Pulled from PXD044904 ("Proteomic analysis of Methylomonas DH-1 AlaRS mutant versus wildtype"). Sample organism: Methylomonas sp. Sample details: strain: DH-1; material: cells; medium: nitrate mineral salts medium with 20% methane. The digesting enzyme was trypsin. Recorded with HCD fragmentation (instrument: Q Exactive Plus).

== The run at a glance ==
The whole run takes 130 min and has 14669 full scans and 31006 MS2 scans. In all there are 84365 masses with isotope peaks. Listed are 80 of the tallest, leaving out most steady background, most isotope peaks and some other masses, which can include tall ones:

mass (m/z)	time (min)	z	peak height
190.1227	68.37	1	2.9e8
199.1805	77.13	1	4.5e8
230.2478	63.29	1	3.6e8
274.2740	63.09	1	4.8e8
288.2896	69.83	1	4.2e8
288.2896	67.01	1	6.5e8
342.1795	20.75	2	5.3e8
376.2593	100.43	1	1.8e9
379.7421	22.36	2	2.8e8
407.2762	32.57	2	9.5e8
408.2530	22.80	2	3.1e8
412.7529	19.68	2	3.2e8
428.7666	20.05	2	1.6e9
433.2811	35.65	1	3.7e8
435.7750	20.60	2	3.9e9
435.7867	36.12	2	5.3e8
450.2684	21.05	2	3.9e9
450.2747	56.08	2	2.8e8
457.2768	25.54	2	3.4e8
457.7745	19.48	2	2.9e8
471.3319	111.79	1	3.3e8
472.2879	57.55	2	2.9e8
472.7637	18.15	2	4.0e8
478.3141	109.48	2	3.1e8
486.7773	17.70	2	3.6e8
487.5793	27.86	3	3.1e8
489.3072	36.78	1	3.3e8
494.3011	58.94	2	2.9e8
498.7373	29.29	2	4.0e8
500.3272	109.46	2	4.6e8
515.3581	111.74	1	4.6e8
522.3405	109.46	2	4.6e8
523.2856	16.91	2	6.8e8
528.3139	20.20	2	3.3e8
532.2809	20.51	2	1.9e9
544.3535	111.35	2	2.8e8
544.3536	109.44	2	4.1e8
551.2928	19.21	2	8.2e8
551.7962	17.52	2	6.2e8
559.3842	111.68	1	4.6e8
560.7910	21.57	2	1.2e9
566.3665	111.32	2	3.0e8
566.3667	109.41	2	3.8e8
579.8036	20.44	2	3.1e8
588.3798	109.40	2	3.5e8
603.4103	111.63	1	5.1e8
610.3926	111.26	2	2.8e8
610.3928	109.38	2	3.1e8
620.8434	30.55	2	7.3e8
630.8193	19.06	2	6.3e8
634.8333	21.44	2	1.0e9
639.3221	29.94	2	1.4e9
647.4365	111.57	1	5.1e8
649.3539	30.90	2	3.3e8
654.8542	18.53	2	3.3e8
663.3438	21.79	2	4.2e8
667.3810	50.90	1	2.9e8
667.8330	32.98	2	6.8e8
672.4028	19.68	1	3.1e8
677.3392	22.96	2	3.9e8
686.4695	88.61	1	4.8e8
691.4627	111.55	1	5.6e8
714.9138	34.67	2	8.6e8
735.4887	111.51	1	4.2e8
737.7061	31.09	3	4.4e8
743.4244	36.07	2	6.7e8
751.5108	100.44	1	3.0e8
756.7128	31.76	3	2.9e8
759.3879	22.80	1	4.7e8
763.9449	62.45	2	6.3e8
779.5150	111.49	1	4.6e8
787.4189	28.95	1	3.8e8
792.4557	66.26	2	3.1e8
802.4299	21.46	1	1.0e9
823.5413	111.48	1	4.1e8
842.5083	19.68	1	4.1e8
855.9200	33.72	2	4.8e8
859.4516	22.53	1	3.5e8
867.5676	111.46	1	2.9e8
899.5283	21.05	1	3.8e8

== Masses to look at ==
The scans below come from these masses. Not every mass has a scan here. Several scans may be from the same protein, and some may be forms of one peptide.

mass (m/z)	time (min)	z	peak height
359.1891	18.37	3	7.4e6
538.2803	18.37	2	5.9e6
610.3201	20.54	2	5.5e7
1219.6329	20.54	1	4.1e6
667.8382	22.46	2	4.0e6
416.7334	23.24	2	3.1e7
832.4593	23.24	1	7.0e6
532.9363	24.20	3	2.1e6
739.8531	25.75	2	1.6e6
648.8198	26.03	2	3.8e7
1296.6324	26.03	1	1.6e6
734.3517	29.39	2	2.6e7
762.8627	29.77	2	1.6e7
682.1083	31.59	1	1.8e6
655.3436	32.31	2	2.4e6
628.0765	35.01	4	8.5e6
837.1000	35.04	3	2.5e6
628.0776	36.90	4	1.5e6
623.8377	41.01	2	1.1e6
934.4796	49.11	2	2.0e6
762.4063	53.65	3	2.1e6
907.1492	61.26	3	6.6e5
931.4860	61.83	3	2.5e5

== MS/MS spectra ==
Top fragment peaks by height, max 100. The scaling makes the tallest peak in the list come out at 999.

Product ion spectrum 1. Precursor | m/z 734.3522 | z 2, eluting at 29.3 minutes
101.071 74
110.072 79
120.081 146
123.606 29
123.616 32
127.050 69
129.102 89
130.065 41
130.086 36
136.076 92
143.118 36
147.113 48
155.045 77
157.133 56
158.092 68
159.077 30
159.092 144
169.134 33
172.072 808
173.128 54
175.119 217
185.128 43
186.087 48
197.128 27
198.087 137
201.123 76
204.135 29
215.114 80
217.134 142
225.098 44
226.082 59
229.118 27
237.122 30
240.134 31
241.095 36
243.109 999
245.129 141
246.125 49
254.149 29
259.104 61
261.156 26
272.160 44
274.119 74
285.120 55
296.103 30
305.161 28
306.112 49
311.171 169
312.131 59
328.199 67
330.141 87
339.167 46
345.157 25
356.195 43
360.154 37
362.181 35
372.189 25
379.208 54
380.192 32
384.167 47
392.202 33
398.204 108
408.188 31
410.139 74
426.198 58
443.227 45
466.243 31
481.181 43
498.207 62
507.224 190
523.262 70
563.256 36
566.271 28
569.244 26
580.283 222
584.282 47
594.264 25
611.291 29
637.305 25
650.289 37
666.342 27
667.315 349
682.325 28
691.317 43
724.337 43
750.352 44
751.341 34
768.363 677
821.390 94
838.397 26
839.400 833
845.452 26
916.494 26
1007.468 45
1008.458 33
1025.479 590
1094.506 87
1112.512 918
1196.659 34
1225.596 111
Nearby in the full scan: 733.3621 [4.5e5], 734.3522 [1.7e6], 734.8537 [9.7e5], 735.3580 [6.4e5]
Peptide: GNALSWATSGGSGFR, 99%
Marked peaks: 120.081 -> imm(F); 155.045 -> b2-17; 157.133 -> internal-AL-28; 158.092 -> y1-17; 159.092 -> imm(W); 172.072 -> b2; 173.128 -> internal-LS-28; 175.119 -> y1; 185.128 -> internal-AL; 186.087 -> internal-NA; 201.123 -> internal-LS; 215.114 -> a3; 225.098 -> b3-18; 226.082 -> b3-17; 243.109 -> b3; 246.125 -> internal-SW-28; 254.149 -> internal-ALS-18; 259.104 -> internal-GGSG; 272.160 -> internal-ALS; 274.119 -> internal-SW; 305.161 -> y2-17; 328.199 -> a4; 339.167 -> b4-17; 345.157 -> internal-SWA; 356.195 -> b4; 362.181 -> y3-17; 379.208 -> y3; 426.198 -> b5-17; 443.227 -> b5; 466.243 -> y4; 523.262 -> y5; 563.256 -> y6-17; 580.283 -> y6; 611.291 -> b6-18; 650.289 -> y7-17; 667.315 -> y7; 682.325 -> b7-18; 750.352 -> y8-18; 751.341 -> y8-17; 768.363 -> y8; 821.390 -> y9-18; 839.400 -> y9; 1007.468 -> y10-18; 1008.458 -> y10-17; 1025.479 -> y10; 1094.506 -> y11-18; 1112.512 -> y11; 1225.596 -> y12

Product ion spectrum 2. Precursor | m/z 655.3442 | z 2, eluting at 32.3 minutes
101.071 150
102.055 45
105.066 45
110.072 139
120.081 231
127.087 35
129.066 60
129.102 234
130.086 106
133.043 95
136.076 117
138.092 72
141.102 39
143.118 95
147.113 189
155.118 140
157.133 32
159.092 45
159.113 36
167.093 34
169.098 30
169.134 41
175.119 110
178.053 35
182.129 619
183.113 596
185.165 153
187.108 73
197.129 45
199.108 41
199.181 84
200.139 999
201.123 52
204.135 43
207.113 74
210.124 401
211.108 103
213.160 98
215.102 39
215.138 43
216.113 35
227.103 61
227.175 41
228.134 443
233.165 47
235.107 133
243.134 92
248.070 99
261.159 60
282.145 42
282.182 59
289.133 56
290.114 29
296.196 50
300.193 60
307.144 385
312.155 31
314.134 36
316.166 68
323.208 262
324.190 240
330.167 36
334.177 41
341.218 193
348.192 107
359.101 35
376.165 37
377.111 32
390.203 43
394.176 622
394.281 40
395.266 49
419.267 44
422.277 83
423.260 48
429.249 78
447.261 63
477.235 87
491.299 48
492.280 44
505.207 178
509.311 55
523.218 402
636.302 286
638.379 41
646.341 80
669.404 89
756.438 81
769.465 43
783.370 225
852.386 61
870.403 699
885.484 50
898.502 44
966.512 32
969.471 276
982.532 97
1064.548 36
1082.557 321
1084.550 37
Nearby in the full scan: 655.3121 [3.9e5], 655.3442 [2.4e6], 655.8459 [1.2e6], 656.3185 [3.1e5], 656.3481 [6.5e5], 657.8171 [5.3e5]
Peptide: QVLVSFIESC[+57.0215]K, 99%
Marked peaks: 101.071 -> a1; 102.055 -> imm(E); 120.081 -> imm(F); 129.102 -> y1-18; 130.086 -> y1-17; 133.043 -> imm(C(cam)); 147.113 -> y1; 159.113 -> internal-VS-28; 169.098 -> internal-VS-18; 185.165 -> internal-VL-28; 187.108 -> internal-VS; 200.139 -> a2; 207.113 -> internal-SF-28; 210.124 -> b2-18; 211.108 -> b2-17; 213.160 -> internal-VL; 215.138 -> internal-IE-28; 228.134 -> b2; 233.165 -> internal-FI-28; 235.107 -> internal-SF; 243.134 -> internal-IE; 248.070 -> internal-SC[+57.0215]; 261.159 -> internal-FI; 282.182 -> internal-LVS-18; 289.133 -> y2-18; 290.114 -> y2-17; 300.193 -> internal-LVS; 307.144 -> y2; 312.155 -> internal-IES-18; 316.166 -> internal-VSF-18; 323.208 -> b3-18; 324.190 -> b3-17; 330.167 -> internal-IES; 334.177 -> internal-VSF; 341.218 -> b3; 348.192 -> internal-SFI; 359.101 -> internal-ESC[+57.0215]-18; 376.165 -> y3-18; 377.111 -> internal-ESC[+57.0215]; 390.203 -> internal-FIE; 394.176 -> y3; 422.277 -> b4-18; 423.260 -> b4-17; 447.261 -> internal-LVSF; 477.235 -> internal-SFIE; 505.207 -> y4-18; 509.311 -> b5-18; 523.218 -> y4; 636.302 -> y5; 646.341 -> parent-18^2+; 769.465 -> b7-18; 783.370 -> y6; 852.386 -> y7-18; 870.403 -> y7; 898.502 -> b8-18; 969.471 -> y8; 1064.548 -> y9-18; 1082.557 -> y9

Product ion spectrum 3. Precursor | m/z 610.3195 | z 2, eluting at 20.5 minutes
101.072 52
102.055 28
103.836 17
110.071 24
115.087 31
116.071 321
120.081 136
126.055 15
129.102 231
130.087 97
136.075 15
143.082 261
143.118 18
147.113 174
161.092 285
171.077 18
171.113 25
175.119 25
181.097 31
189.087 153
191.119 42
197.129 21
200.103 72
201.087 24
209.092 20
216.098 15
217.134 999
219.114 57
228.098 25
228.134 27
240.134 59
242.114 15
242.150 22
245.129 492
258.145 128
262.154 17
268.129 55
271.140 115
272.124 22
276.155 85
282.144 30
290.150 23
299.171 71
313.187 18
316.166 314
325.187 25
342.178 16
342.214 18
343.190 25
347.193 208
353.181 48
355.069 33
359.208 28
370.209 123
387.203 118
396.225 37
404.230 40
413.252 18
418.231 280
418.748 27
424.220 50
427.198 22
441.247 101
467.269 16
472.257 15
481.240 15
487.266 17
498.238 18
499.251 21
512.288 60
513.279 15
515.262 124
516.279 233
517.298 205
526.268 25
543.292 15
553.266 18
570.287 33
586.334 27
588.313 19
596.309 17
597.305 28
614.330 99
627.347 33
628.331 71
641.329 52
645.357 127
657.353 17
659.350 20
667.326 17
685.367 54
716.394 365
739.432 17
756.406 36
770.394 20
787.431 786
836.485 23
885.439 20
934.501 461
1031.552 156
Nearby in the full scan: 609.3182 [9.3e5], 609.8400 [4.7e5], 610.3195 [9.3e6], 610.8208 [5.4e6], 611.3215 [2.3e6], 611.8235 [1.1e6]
Peptide: STPFAAQVAAEK, 99%
Marked peaks: 101.072 -> imm(Q); 102.055 -> imm(E); 115.087 -> internal-AA-28; 120.081 -> imm(F); 129.102 -> y1-18; 130.087 -> y1-17; 143.082 -> internal-AA; 143.118 -> internal-VA-28; 147.113 -> y1; 161.092 -> a2; 171.077 -> b2-18; 171.113 -> internal-VA; 189.087 -> b2; 191.119 -> internal-FA-28; 200.103 -> internal-AQ; 201.087 -> internal-AE; 217.134 -> internal-PF-28; 219.114 -> internal-FA; 228.134 -> internal-QV; 242.150 -> internal-VAA; 245.129 -> internal-PF; 258.145 -> a3; 268.129 -> b3-18; 271.140 -> internal-AAQ; 272.124 -> internal-AAE; 276.155 -> y2; 290.150 -> internal-FAA; 299.171 -> internal-AQV; 316.166 -> internal-PFA; 347.193 -> y3; 370.209 -> internal-AAQV; 387.203 -> internal-PFAA; 418.231 -> y4; 515.262 -> internal-PFAAQ; 516.279 -> y10^2+; 517.298 -> y5; 614.330 -> internal-PFAAQV; 627.347 -> y6-18; 628.331 -> y6-17; 645.357 -> y6; 716.394 -> y7; 787.431 -> y8; 934.501 -> y9; 1031.552 -> y10

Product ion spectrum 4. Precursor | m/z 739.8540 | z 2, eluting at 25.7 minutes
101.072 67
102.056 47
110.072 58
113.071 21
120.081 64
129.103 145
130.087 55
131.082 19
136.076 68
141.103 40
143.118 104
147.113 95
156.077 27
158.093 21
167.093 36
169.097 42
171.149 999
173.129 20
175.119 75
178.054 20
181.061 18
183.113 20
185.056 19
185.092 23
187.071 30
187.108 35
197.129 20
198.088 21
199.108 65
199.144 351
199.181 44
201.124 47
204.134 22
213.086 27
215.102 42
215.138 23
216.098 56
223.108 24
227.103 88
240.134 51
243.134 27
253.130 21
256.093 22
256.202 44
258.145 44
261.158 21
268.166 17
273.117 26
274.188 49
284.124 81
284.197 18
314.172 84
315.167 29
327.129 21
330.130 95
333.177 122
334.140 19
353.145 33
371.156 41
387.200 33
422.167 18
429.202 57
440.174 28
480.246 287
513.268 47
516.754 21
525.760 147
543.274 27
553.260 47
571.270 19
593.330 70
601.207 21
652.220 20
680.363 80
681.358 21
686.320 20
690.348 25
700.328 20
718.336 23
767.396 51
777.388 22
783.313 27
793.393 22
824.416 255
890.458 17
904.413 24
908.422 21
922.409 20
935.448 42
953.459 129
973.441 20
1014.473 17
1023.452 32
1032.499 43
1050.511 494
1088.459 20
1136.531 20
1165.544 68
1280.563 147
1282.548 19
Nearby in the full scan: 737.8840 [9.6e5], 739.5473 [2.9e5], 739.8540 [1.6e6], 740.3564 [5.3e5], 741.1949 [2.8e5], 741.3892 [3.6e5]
Peptide: VVDDPEGSSIFGEK, 99%
Marked peaks: 102.056 -> imm(E); 120.081 -> imm(F); 129.103 -> y1-18; 130.087 -> y1-17; 147.113 -> y1; 171.149 -> a2; 173.129 -> internal-SI-28; 183.113 -> internal-SI-18; 185.092 -> internal-DP-28; 187.071 -> internal-EG; 187.108 -> internal-VD-28; 199.108 -> internal-PE-28; 199.144 -> b2; 201.124 -> internal-SI; 213.086 -> internal-DP; 215.102 -> internal-VD; 227.103 -> internal-PE; 258.145 -> y2-18; 261.158 -> internal-IF; 284.124 -> internal-PEG; 314.172 -> b3; 315.167 -> y3-18; 330.130 -> internal-VDD; 333.177 -> y3; 334.140 -> internal-FGE; 371.156 -> internal-PEGS; 429.202 -> b4; 480.246 -> y4; 516.754 -> y10-18^2+; 525.760 -> y10^2+; 571.270 -> internal-PEGSSI; 593.330 -> y5; 680.363 -> y6; 767.396 -> y7; 824.416 -> y8; 935.448 -> y9-18; 953.459 -> y9; 1032.499 -> y10-18; 1050.511 -> y10; 1165.544 -> y11; 1280.563 -> y12

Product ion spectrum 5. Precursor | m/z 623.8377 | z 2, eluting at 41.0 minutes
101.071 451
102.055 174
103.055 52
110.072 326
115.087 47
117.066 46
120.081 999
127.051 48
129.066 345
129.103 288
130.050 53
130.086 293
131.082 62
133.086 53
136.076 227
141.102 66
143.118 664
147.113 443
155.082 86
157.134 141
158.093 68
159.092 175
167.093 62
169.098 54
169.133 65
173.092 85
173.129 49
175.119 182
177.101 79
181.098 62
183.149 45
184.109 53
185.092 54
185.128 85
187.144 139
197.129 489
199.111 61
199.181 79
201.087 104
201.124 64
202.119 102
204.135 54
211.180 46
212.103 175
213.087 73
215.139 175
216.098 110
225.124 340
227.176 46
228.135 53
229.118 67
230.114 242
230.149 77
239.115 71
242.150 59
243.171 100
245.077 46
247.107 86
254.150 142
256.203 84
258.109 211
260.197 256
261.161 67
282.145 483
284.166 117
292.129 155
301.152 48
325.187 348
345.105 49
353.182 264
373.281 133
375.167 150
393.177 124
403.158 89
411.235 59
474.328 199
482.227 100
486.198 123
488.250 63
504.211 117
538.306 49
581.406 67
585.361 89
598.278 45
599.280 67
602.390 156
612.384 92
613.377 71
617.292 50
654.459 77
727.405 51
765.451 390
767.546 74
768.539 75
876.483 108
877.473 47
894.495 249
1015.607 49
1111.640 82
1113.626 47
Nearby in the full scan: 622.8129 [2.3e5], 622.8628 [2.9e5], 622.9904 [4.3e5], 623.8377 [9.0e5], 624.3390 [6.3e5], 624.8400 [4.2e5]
Peptide: [-17.0265]-QIGAEYQTLLK, 99%
Marked peaks: 101.071 -> imm(Q); 102.055 -> imm(E); 129.103 -> y1-18; 130.086 -> y1-17; 136.076 -> imm(Y); 147.113 -> y1; 197.129 -> a2; 225.124 -> b2; 242.150 -> internal-IGA; 243.171 -> y2-17; 254.150 -> a3; 258.109 -> internal-GAE; 260.197 -> y2; 282.145 -> b3; 325.187 -> a4; 353.182 -> b4; 373.281 -> y3; 375.167 -> internal-YQT-18; 393.177 -> internal-YQT; 474.328 -> y4; 482.227 -> b5; 585.361 -> y5-17; 602.390 -> y5; 765.451 -> y6; 876.483 -> y7-18; 877.473 -> y7-17; 894.495 -> y7

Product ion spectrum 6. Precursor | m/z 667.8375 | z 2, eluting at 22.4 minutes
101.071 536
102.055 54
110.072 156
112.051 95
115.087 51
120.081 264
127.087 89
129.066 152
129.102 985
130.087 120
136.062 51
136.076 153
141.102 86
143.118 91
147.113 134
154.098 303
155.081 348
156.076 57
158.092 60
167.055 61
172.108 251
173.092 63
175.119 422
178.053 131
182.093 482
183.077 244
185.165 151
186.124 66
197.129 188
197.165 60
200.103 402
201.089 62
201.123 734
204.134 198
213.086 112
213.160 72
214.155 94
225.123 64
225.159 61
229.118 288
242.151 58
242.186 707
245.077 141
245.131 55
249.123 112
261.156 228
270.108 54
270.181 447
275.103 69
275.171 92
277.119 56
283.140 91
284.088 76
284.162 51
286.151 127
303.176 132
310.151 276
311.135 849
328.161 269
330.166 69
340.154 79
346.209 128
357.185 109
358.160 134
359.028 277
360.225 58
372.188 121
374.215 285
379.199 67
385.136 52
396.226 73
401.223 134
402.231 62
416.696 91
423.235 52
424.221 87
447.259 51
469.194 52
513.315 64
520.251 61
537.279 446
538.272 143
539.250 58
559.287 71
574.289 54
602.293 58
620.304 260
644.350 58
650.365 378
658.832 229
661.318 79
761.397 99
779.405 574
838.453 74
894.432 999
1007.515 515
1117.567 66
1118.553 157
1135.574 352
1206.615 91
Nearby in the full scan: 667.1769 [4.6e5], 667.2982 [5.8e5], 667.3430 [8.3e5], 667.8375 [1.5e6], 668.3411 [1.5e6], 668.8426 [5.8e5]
Peptide: QAQIDELYAQR, 99%
Marked peaks: 101.071 -> a1; 102.055 -> imm(E); 136.076 -> imm(Y); 158.092 -> y1-17; 172.108 -> a2; 175.119 -> y1; 182.093 -> b2-18; 183.077 -> b2-17; 200.103 -> b2; 201.123 -> internal-ID-28; 214.155 -> internal-QI-28; 229.118 -> internal-ID; 242.151 -> internal-QI; 245.077 -> internal-DE; 286.151 -> y2-17; 303.176 -> y2; 310.151 -> b3-18; 311.135 -> b3-17; 328.161 -> b3; 357.185 -> y3-17; 358.160 -> internal-IDE; 374.215 -> y3; 423.235 -> b4-18; 424.221 -> b4-17; 520.251 -> y4-17; 537.279 -> y4; 539.250 -> b5-17; 559.287 -> y9-18^2+; 650.365 -> y5; 658.832 -> parent-18^2+; 761.397 -> y6-18; 779.405 -> y6; 894.432 -> y7; 1007.515 -> y8; 1117.567 -> y9-18; 1118.553 -> y9-17; 1135.574 -> y9; 1206.615 -> y10

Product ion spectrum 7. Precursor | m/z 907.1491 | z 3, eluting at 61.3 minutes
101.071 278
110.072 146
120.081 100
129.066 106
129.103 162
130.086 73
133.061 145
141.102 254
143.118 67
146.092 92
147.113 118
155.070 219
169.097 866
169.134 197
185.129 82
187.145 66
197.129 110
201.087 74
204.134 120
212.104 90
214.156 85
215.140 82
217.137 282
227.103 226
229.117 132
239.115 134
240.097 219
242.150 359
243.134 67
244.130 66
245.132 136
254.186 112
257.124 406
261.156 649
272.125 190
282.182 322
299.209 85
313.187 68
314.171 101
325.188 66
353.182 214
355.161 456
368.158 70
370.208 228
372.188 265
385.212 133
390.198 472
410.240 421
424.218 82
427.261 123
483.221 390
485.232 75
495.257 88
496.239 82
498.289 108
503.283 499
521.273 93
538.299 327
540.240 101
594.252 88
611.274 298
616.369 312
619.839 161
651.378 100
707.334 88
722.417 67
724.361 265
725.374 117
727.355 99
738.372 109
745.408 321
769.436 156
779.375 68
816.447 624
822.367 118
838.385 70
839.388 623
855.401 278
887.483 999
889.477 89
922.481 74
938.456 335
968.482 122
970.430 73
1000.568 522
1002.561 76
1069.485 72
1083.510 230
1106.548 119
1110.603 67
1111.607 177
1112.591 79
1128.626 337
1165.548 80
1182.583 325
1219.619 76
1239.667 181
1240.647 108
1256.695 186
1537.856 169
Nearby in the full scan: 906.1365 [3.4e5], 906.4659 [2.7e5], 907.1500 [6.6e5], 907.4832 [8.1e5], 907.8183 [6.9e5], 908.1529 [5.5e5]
Peptide: IMPEQQGAIDVPAIQQLAAEILEGGK, 99%
Marked peaks: 101.071 -> imm(Q); 129.066 -> internal-GA; 129.103 -> y1-18; 130.086 -> y1-17; 141.102 -> internal-PA-28; 147.113 -> y1; 169.097 -> internal-PA; 169.134 -> internal-VP-28; 185.129 -> internal-AI; 197.129 -> internal-VP; 201.087 -> internal-AE; 204.134 -> y2; 214.156 -> internal-IQ-28; 215.140 -> internal-EI-28; 217.137 -> a2; 227.103 -> internal-PE; 229.117 -> internal-ID; 242.150 -> internal-IQ; 243.134 -> internal-EI; 244.130 -> y3-17; 245.132 -> b2; 257.124 -> internal-QQ; 261.156 -> y3; 272.125 -> internal-AAE; 282.182 -> internal-PAI; 313.187 -> internal-AIQ; 314.171 -> internal-AEI; 355.161 -> internal-PEQ; 370.208 -> internal-IQQ; 372.188 -> y4-18; 390.198 -> y4; 410.240 -> internal-PAIQ; 483.221 -> internal-PEQQ; 503.283 -> y5; 538.299 -> internal-PAIQQ; 540.240 -> internal-PEQQG; 616.369 -> y6; 619.839 -> y12-18^2+; 651.378 -> internal-PAIQQL; 745.408 -> y7; 769.436 -> y15^2+; 816.447 -> y8; 855.401 -> b8; 887.483 -> y9; 968.482 -> b9; 1000.568 -> y10; 1083.510 -> b10; 1111.607 -> y11-17; 1128.626 -> y11; 1165.548 -> b11-17; 1182.583 -> b11; 1239.667 -> y12-17; 1256.695 -> y12; 1537.856 -> y15

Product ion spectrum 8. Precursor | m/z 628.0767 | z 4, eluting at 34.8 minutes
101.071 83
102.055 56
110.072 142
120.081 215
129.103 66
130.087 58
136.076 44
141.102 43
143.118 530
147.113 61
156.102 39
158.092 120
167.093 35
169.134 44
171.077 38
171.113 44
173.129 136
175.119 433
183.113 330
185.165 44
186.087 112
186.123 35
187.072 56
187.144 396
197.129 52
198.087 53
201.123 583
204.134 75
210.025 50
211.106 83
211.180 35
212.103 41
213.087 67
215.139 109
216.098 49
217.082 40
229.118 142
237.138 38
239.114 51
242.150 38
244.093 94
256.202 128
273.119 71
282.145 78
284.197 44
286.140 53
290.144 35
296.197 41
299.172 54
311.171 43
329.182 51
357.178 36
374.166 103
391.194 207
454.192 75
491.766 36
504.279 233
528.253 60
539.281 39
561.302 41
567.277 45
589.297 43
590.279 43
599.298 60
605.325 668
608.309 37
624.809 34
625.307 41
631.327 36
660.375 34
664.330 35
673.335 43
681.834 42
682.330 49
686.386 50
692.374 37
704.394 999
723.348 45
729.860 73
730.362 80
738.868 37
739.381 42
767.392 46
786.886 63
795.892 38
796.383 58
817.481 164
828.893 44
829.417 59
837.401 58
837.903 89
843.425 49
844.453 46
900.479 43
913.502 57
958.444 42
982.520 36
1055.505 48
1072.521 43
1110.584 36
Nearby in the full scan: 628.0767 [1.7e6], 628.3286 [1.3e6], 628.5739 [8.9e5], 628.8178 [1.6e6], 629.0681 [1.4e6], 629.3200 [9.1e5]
Peptide: EVADGIVHVHASFNNTIVTITDR as its M+1 isotope, 99%
Marked peaks: 102.055 -> a1; 110.072 -> imm(H); 120.081 -> imm(F); 143.118 -> internal-VA-28; 158.092 -> y1-17; 171.113 -> internal-VA; 175.119 -> y1; 187.072 -> internal-AD; 187.144 -> internal-TI-28; 197.129 -> internal-TI-18; 198.087 -> internal-NT-18; 201.123 -> a2; 211.106 -> b2-18; 215.139 -> internal-TI; 216.098 -> internal-NT; 217.082 -> internal-TD; 229.118 -> b2; 244.093 -> internal-ADG; 273.119 -> y2-17; 282.145 -> b3-18; 286.140 -> internal-VAD; 290.144 -> y2; 311.171 -> internal-NTI-18; 329.182 -> internal-NTI; 357.178 -> internal-ADGI; 374.166 -> y3-17; 391.194 -> y3; 454.192 -> b5-18; 504.279 -> y4; 567.277 -> b6-18; 599.298 -> b12-18^2+; 605.325 -> y5; 608.309 -> b12^2+; 681.834 -> b13^2+; 682.330 -> b13^2+ isotope; 686.386 -> y6-18; 704.394 -> y6; 729.860 -> b14-18^2+; 730.362 -> b14-17^2+; 738.868 -> b14^2+; 786.886 -> b15-18^2+; 795.892 -> b15^2+; 817.481 -> y7; 837.401 -> b16-18^2+; 837.903 -> b16-17^2+; 844.453 -> y15^2+; 1110.584 -> b11-18

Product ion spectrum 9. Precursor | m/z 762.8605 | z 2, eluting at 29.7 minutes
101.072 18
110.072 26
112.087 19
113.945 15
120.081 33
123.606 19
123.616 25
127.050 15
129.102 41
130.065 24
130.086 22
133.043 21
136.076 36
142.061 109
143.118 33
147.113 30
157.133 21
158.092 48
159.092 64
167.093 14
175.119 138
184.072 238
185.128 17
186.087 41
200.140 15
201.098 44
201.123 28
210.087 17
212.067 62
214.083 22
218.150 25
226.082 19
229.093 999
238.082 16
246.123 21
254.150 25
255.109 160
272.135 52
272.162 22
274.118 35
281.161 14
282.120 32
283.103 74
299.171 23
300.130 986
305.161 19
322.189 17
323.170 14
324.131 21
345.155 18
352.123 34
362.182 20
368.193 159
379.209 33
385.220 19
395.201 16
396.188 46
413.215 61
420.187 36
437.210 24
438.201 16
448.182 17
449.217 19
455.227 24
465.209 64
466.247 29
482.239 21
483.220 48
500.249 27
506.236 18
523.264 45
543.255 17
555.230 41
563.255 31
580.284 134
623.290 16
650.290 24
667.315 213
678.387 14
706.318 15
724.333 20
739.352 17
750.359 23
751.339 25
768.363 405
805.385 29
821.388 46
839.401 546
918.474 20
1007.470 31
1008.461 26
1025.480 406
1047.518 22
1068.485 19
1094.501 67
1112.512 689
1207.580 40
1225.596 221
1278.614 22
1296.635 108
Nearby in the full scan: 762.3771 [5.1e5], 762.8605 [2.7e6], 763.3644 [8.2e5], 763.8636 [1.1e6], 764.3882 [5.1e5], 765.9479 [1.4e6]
Compared with scan 1, the neutral mass is about 57.02 Da heavier. Recurring here: scan 1's y5, y6, y7, y8, y9, y10, y11 and y12. Moved by the same mass: that scan's b2 to 229.093, b3 to 300.130, b4 to 413.215, b5 to 500.249.
Peptide: [+57.0215]-GNALSWATSGGSGFR, 50% or none of these, 50%
Marked peaks: 112.087 -> imm(R-17); 120.081 -> imm(F); 157.133 -> internal-AL-28; 158.092 -> y1-17; 159.092 -> imm(W); 175.119 -> y1; 185.128 -> internal-AL; 186.087 -> internal-NA; 201.098 -> a2; 201.123 -> internal-LS; 212.067 -> b2-17; 229.093 -> b2; 246.123 -> internal-SW-28; 254.150 -> internal-ALS-18; 272.135 -> a3; 272.162 -> internal-ALS; 274.118 -> internal-SW; 282.120 -> b3-18; 283.103 -> b3-17; 299.171 -> internal-NAL; 300.130 -> b3; 305.161 -> y2-17; 322.189 -> y2; 345.155 -> internal-SWA; 362.182 -> y3-17; 379.209 -> y3; 385.220 -> a4; 395.201 -> b4-18; 396.188 -> b4-17; 413.215 -> b4; 449.217 -> y4-17; 482.239 -> b5-18; 483.220 -> b5-17; 500.249 -> b5; 506.236 -> y5-17; 523.264 -> y5; 563.255 -> y6-17; 580.284 -> y6; 650.290 -> y7-17; 667.315 -> y7; 739.352 -> b7-18; 750.359 -> y8-18; 751.339 -> y8-17; 768.363 -> y8; 821.388 -> y9-18; 839.401 -> y9; 1007.470 -> y10-18; 1008.461 -> y10-17; 1025.480 -> y10; 1094.501 -> y11-18; 1112.512 -> y11; 1207.580 -> y12-18; 1225.596 -> y12; 1278.614 -> y13-18; 1296.635 -> y13

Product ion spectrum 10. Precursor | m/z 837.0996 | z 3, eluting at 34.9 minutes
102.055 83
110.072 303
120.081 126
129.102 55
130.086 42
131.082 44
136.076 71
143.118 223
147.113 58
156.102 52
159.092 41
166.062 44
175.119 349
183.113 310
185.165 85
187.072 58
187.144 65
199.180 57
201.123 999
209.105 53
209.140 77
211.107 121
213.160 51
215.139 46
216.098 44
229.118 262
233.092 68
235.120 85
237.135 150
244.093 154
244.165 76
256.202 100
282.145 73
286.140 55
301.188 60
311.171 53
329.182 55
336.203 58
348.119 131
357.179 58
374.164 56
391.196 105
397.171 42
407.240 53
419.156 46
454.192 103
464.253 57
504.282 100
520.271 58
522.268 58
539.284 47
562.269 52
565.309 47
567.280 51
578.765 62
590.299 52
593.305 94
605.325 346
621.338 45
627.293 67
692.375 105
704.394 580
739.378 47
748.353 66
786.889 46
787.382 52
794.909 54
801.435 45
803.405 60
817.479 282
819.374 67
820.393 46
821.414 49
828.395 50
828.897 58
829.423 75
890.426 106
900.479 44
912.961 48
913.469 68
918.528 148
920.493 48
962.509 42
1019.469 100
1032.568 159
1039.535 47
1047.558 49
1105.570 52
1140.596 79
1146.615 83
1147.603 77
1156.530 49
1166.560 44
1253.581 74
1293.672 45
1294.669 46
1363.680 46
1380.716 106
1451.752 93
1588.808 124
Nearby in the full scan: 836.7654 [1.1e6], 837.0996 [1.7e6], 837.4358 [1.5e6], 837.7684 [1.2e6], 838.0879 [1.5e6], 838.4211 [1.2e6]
Peptide: EVADGIVHVHASFNNTIVTITDR as its M+1 isotope, 99%
Marked peaks: 102.055 -> a1; 110.072 -> imm(H); 120.081 -> imm(F); 175.119 -> y1; 185.165 -> internal-IV-28; 187.072 -> internal-AD; 187.144 -> internal-TI-28; 201.123 -> a2; 209.105 -> internal-HA; 209.140 -> internal-VH-28; 211.107 -> b2-18; 213.160 -> internal-IV; 215.139 -> internal-TI; 216.098 -> internal-NT; 229.118 -> b2; 237.135 -> internal-VH; 244.093 -> internal-ADG; 282.145 -> b3-18; 286.140 -> internal-VAD; 311.171 -> internal-NTI-18; 329.182 -> internal-NTI; 336.203 -> internal-VHV; 357.179 -> internal-ADGI; 374.164 -> y3-17; 391.196 -> y3; 397.171 -> b4-18; 407.240 -> internal-GIVH; 454.192 -> b5-18; 504.282 -> y4; 520.271 -> b10-18^2+; 567.280 -> b6-18; 605.325 -> y5; 704.394 -> y6; 786.889 -> b15-18^2+; 787.382 -> b15-17^2+; 794.909 -> y14^2+; 803.405 -> b8-18; 817.479 -> y7; 821.414 -> b8; 912.961 -> y16^2+; 913.469 -> y16^2+ isotope; 918.528 -> y8; 920.493 -> b9; 962.509 -> y17^2+; 1032.568 -> y9; 1039.535 -> b10-18; 1047.558 -> y19^2+; 1140.596 -> y21^2+; 1146.615 -> y10; 1293.672 -> y11; 1294.669 -> y11 isotope; 1363.680 -> y12-17; 1380.716 -> y12; 1451.752 -> y13; 1588.808 -> y14

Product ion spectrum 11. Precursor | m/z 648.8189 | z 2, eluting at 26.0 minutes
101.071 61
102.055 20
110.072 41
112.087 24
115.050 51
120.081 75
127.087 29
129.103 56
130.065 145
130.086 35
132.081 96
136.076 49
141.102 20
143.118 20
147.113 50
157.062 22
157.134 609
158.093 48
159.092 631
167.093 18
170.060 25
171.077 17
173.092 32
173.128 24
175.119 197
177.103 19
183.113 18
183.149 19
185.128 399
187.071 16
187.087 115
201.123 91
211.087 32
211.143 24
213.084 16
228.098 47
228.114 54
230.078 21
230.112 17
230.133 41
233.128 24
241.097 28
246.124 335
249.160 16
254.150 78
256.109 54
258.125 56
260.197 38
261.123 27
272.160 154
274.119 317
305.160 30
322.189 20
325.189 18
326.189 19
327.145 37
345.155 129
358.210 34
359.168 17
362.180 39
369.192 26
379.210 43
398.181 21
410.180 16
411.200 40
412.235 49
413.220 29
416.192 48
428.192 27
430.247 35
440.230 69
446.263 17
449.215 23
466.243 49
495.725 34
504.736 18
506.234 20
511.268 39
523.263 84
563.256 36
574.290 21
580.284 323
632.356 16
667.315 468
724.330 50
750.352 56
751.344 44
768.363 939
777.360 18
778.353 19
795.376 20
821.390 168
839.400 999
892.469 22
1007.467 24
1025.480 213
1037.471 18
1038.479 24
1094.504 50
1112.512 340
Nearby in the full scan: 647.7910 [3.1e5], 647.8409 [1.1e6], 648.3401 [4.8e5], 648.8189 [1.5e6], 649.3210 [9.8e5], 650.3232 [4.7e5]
Relative to scan 1, the neutral mass is about 171.07 Da lighter. Recurring here: that scan's y4, y5, y6, y7, y8, y9, y10 and y11. Moved by the same mass: that scan's b4 to 185.128 (b2 here), b5 to 272.160 (b3 here).
Peptide: ALSWATSGGSGFR, 99%
Marked peaks: 112.087 -> imm(R-17); 115.050 -> internal-GG; 120.081 -> imm(F); 157.134 -> a2; 158.093 -> y1-17; 159.092 -> imm(W); 173.092 -> internal-AT; 173.128 -> internal-LS-28; 175.119 -> y1; 183.113 -> internal-LS-18; 185.128 -> b2; 201.123 -> internal-LS; 246.124 -> internal-SW-28; 254.150 -> b3-18; 256.109 -> internal-SW-18; 258.125 -> internal-WA; 272.160 -> b3; 274.119 -> internal-SW; 305.160 -> y2-17; 322.189 -> y2; 327.145 -> internal-SWA-18; 345.155 -> internal-SWA; 362.180 -> y3-17; 379.210 -> y3; 411.200 -> y9-18^2+; 440.230 -> b4-18; 449.215 -> y4-17; 466.243 -> y4; 504.736 -> y10-17^2+; 506.234 -> y5-17; 511.268 -> b5-18; 523.263 -> y5; 563.256 -> y6-17; 580.284 -> y6; 667.315 -> y7; 750.352 -> y8-18; 751.344 -> y8-17; 768.363 -> y8; 821.390 -> y9-18; 839.400 -> y9; 1007.467 -> y10-18; 1025.480 -> y10; 1094.504 -> y11-18; 1112.512 -> y11

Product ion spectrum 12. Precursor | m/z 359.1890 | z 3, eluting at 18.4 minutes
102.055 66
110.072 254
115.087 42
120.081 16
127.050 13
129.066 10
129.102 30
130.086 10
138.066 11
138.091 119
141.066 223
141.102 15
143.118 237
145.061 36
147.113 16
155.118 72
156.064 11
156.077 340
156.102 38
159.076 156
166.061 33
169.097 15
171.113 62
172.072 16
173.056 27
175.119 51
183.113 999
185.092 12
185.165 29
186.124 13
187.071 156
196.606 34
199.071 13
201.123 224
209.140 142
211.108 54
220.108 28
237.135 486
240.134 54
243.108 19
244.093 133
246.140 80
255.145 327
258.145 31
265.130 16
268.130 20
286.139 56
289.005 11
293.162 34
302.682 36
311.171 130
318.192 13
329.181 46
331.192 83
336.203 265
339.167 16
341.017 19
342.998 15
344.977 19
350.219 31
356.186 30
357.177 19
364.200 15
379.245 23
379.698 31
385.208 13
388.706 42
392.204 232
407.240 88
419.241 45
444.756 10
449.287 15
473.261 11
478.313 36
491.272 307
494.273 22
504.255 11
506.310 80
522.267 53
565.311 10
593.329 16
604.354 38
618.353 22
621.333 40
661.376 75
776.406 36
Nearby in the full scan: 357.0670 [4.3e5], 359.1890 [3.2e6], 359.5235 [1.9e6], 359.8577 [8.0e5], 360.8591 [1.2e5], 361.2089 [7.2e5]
Peptide: EVADGIVHVH, 99%
Marked peaks: 102.055 -> a1; 110.072 -> imm(H); 138.066 -> y1-18; 156.077 -> y1; 196.606 -> y3^2+; 201.123 -> a2; 211.108 -> b2-18; 237.135 -> y2-18; 244.093 -> internal-ADG; 246.140 -> y4^2+; 255.145 -> y2; 286.139 -> internal-VAD; 302.682 -> y5^2+; 331.192 -> y6^2+; 336.203 -> internal-VHV; 350.219 -> internal-IVH; 357.177 -> internal-ADGI; 379.698 -> y7-18^2+; 385.208 -> internal-DGIV; 388.706 -> y7^2+; 392.204 -> y3; 407.240 -> internal-GIVH; 449.287 -> internal-IVHV; 473.261 -> y4-18; 491.272 -> y4; 604.354 -> y5; 661.376 -> y6; 776.406 -> y7

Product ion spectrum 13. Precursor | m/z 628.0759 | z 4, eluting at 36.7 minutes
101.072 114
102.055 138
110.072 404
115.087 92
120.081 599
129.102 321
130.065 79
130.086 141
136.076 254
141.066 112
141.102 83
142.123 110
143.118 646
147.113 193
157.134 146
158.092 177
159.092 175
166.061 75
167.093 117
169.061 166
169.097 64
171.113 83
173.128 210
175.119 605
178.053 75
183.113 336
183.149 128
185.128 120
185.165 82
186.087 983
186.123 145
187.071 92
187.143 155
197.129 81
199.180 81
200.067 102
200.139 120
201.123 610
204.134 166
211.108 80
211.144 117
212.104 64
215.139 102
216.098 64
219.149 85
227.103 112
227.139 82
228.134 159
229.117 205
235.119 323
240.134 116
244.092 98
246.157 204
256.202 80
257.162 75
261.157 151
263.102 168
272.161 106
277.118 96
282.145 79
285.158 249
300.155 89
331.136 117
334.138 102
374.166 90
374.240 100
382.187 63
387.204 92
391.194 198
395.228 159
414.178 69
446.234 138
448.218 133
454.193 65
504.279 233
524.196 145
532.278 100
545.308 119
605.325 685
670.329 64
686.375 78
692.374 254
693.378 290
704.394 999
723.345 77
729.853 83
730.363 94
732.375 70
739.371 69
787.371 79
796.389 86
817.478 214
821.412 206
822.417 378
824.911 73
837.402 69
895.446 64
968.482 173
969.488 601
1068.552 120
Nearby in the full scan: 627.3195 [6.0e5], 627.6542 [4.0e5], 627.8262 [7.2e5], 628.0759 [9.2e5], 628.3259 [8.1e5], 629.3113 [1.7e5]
Peptide: EVADGIVHVHASFNNTIVTITDR as its M+1 isotope, 80% or EVADGIVHVHASFN[+0.9840]NTIVTITDR, 5% or none of these, 15%
A deamidated peptide is hard to tell from a heavier isotope of the unmodified one.
Marked peaks under the best match: 102.055 -> a1; 110.072 -> imm(H); 120.081 -> imm(F); 158.092 -> y1-17; 175.119 -> y1; 201.123 -> a2; 211.108 -> b2-18; 229.117 -> b2; 244.092 -> internal-ADG; 272.161 -> a3; 282.145 -> b3-18; 300.155 -> b3; 374.166 -> y3-17; 391.194 -> y3; 454.193 -> b5-18; 504.279 -> y4; 605.325 -> y5; 704.394 -> y6; 729.853 -> b14-18^2+; 787.371 -> b15-17^2+; 817.478 -> y7; 821.412 -> b8; 822.417 -> b8 isotope; 837.402 -> b16-18^2+

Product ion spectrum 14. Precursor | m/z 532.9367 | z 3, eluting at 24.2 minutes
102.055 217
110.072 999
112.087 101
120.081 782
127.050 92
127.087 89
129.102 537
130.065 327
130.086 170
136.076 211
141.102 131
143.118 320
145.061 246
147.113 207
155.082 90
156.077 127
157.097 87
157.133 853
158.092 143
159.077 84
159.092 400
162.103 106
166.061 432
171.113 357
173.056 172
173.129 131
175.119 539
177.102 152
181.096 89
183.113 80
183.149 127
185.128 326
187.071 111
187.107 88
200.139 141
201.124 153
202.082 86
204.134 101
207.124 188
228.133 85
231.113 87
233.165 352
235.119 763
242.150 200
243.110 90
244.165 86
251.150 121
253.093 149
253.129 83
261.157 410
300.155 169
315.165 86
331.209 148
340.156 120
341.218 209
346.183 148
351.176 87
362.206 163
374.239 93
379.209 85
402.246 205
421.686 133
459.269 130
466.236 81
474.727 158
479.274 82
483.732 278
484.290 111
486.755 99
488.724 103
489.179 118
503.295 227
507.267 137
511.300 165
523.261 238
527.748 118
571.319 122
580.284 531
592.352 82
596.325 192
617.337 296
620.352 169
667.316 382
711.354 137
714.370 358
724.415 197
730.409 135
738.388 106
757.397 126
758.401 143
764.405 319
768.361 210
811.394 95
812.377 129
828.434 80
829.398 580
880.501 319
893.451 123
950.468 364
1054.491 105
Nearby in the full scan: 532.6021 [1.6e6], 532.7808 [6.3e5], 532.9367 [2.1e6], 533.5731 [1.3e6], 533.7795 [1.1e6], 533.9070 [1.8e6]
Peptide: KGNALSWATSGGSGFR as its M+1 isotope, 99%
Marked peaks: 112.087 -> imm(R-17); 120.081 -> imm(F); 158.092 -> y1-17; 159.092 -> imm(W); 175.119 -> y1; 177.102 -> b4-18^2+; 202.082 -> internal-SGG; 243.110 -> internal-GNA; 253.129 -> y5-18^2+; 379.209 -> y3; 466.236 -> y4; 484.290 -> b5; 523.261 -> y5; 571.319 -> b6; 580.284 -> y6; 667.316 -> y7; 757.397 -> b7; 758.401 -> b7 isotope; 768.361 -> y8; 828.434 -> b8

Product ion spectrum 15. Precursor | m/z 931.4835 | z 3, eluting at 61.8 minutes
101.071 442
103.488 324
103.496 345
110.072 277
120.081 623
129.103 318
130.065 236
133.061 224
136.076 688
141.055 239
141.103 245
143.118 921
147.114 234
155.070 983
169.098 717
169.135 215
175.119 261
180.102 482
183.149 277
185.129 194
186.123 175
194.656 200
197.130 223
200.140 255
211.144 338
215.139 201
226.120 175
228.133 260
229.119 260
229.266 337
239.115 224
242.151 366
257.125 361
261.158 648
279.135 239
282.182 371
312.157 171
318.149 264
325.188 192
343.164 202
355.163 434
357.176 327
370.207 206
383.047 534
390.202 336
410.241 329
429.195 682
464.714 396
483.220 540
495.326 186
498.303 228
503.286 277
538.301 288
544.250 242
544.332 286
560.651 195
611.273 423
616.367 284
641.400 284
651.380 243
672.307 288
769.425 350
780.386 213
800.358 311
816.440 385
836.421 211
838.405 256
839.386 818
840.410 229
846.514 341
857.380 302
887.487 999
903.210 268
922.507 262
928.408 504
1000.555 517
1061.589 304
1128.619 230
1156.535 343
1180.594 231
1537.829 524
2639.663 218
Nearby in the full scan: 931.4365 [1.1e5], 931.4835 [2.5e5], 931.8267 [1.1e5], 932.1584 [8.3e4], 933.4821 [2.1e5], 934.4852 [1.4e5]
Relative to scan 7, the neutral mass is about 73.00 Da heavier. Recurring here: that scan's y5, y6, y8, y9, y10, y11, y15 and y15^2+. Shifted by that mass: scan 7's b8 to 928.408, b10 to 1156.535.
Peptide: [+57.0215]-IM[+15.9949]PEQQGAIDVPAIQQLAAEILEGGK, 90%
Marked peaks: 101.071 -> imm(Q); 129.103 -> y1-18; 143.118 -> a1; 147.114 -> y1; 186.123 -> y2-18; 242.151 -> internal-GAI; 257.125 -> internal-QGA; 261.158 -> y3; 282.182 -> internal-PAI; 312.157 -> internal-DVP; 318.149 -> b2; 355.163 -> internal-PEQ; 357.176 -> internal-GAID; 370.207 -> internal-IQQ; 390.202 -> y4; 410.241 -> internal-PAIQ; 483.220 -> internal-PEQQ; 503.286 -> y5; 538.301 -> internal-PAIQQ; 544.250 -> b4; 616.367 -> y6; 651.380 -> internal-PAIQQL; 672.307 -> b5; 769.425 -> y15^2+; 800.358 -> b6; 816.440 -> y8; 839.386 -> b7-18; 857.380 -> b7; 887.487 -> y9; 928.408 -> b8; 1000.555 -> y10; 1128.619 -> y11; 1156.535 -> b10; 1537.829 -> y15

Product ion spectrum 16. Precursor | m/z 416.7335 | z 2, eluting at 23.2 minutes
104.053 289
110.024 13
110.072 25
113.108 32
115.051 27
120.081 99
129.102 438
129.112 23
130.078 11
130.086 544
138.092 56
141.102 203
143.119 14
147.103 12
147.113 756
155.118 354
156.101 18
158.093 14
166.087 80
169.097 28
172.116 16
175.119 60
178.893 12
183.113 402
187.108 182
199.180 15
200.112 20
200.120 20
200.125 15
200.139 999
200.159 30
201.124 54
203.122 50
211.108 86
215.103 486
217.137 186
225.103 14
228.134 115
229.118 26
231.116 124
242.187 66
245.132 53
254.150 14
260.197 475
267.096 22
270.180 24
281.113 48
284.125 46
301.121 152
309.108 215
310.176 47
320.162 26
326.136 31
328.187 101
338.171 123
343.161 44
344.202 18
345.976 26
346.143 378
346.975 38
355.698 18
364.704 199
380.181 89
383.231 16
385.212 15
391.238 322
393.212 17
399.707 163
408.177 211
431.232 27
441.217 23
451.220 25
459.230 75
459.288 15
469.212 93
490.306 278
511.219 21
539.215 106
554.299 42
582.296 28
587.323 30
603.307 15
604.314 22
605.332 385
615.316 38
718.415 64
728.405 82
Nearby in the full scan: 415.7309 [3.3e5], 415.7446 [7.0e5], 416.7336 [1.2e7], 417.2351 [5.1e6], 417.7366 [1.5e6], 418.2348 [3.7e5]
Peptide: NLDVMIK, 99%
Marked peaks: 104.053 -> imm(M); 129.102 -> y1-18; 130.086 -> y1-17; 147.113 -> y1; 187.108 -> internal-DV-28; 200.139 -> a2; 201.124 -> internal-LD-28; 203.122 -> internal-VM-28; 211.108 -> b2-17; 215.103 -> internal-DV; 217.137 -> internal-MI-28; 228.134 -> b2; 229.118 -> internal-LD; 231.116 -> internal-VM; 242.187 -> y2-18; 245.132 -> internal-MI; 260.197 -> y2; 326.136 -> b3-17; 328.187 -> internal-LDV; 343.161 -> b3; 344.202 -> internal-VMI; 346.143 -> internal-DVM; 391.238 -> y3; 459.230 -> internal-LDVM; 490.306 -> y4; 587.323 -> y5-18; 605.332 -> y5; 718.415 -> y6

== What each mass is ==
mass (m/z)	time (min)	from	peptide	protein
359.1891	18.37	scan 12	EVADGIVHVH	rpsK
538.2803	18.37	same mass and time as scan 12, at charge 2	EVADGIVHVH	rpsK
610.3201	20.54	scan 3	STPFAAQVAAEK	rpsK
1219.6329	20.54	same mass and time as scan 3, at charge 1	STPFAAQVAAEK	rpsK
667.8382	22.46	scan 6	QAQIDELYAQR	DNA repair protein (A0A177NMQ8)
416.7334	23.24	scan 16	NLDVMIK	rpsK
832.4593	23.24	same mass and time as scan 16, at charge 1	NLDVMIK	rpsK
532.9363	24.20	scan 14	KGNALSWATSGGSGFR as its M+1 isotope	rpsK
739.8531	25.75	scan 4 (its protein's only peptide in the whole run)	VVDDPEGSSIFGEK	Flagellar motor stator protein MotA (A0A177MFU9) (rests on one peptide)
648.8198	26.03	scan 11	ALSWATSGGSGFR	rpsK
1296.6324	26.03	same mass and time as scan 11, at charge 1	ALSWATSGGSGFR	rpsK
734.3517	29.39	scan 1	GNALSWATSGGSGFR	rpsK
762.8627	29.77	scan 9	[+57.0215]-GNALSWATSGGSGFR (uncertain)	rpsK, if the peptide is right
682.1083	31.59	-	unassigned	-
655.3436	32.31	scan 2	QVLVSFIESC[+57.0215]K	DNA repair protein (A0A177NMQ8)
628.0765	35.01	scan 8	EVADGIVHVHASFNNTIVTITDR as its M+1 isotope	rpsK
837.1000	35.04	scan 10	EVADGIVHVHASFNNTIVTITDR as its M+1 isotope	rpsK
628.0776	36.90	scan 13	EVADGIVHVHASFNNTIVTITDR as its M+1 isotope (uncertain)	rpsK
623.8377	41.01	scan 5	[-17.0265]-QIGAEYQTLLK	DNA repair protein (A0A177NMQ8)
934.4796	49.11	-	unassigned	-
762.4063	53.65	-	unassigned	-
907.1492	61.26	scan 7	IMPEQQGAIDVPAIQQLAAEILEGGK	DNA repair protein (A0A177NMQ8)
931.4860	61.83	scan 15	[+57.0215]-IM[+15.9949]PEQQGAIDVPAIQQLAAEILEGGK	DNA repair protein (A0A177NMQ8)

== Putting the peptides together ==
- Scans 1, 3, 8, 10, 11, 12, 13, 14 and 16: 7 peptides of Small ribosomal subunit protein uS11 (rpsK, A0A177MTP8, Methylomonas methanica). These scans cover residues 14-52, 57-68 and 80-86 of its 128 residues. Scan 9 may belong here too.
- Scans 2, 5, 6, 7 and 15: 4 peptides of DNA repair protein (A1507_07985, A0A177NMQ8, Methylomonas koyamae). These scans cover residues 590-600, 616-626, 670-680 and 851-876 of its 889 residues.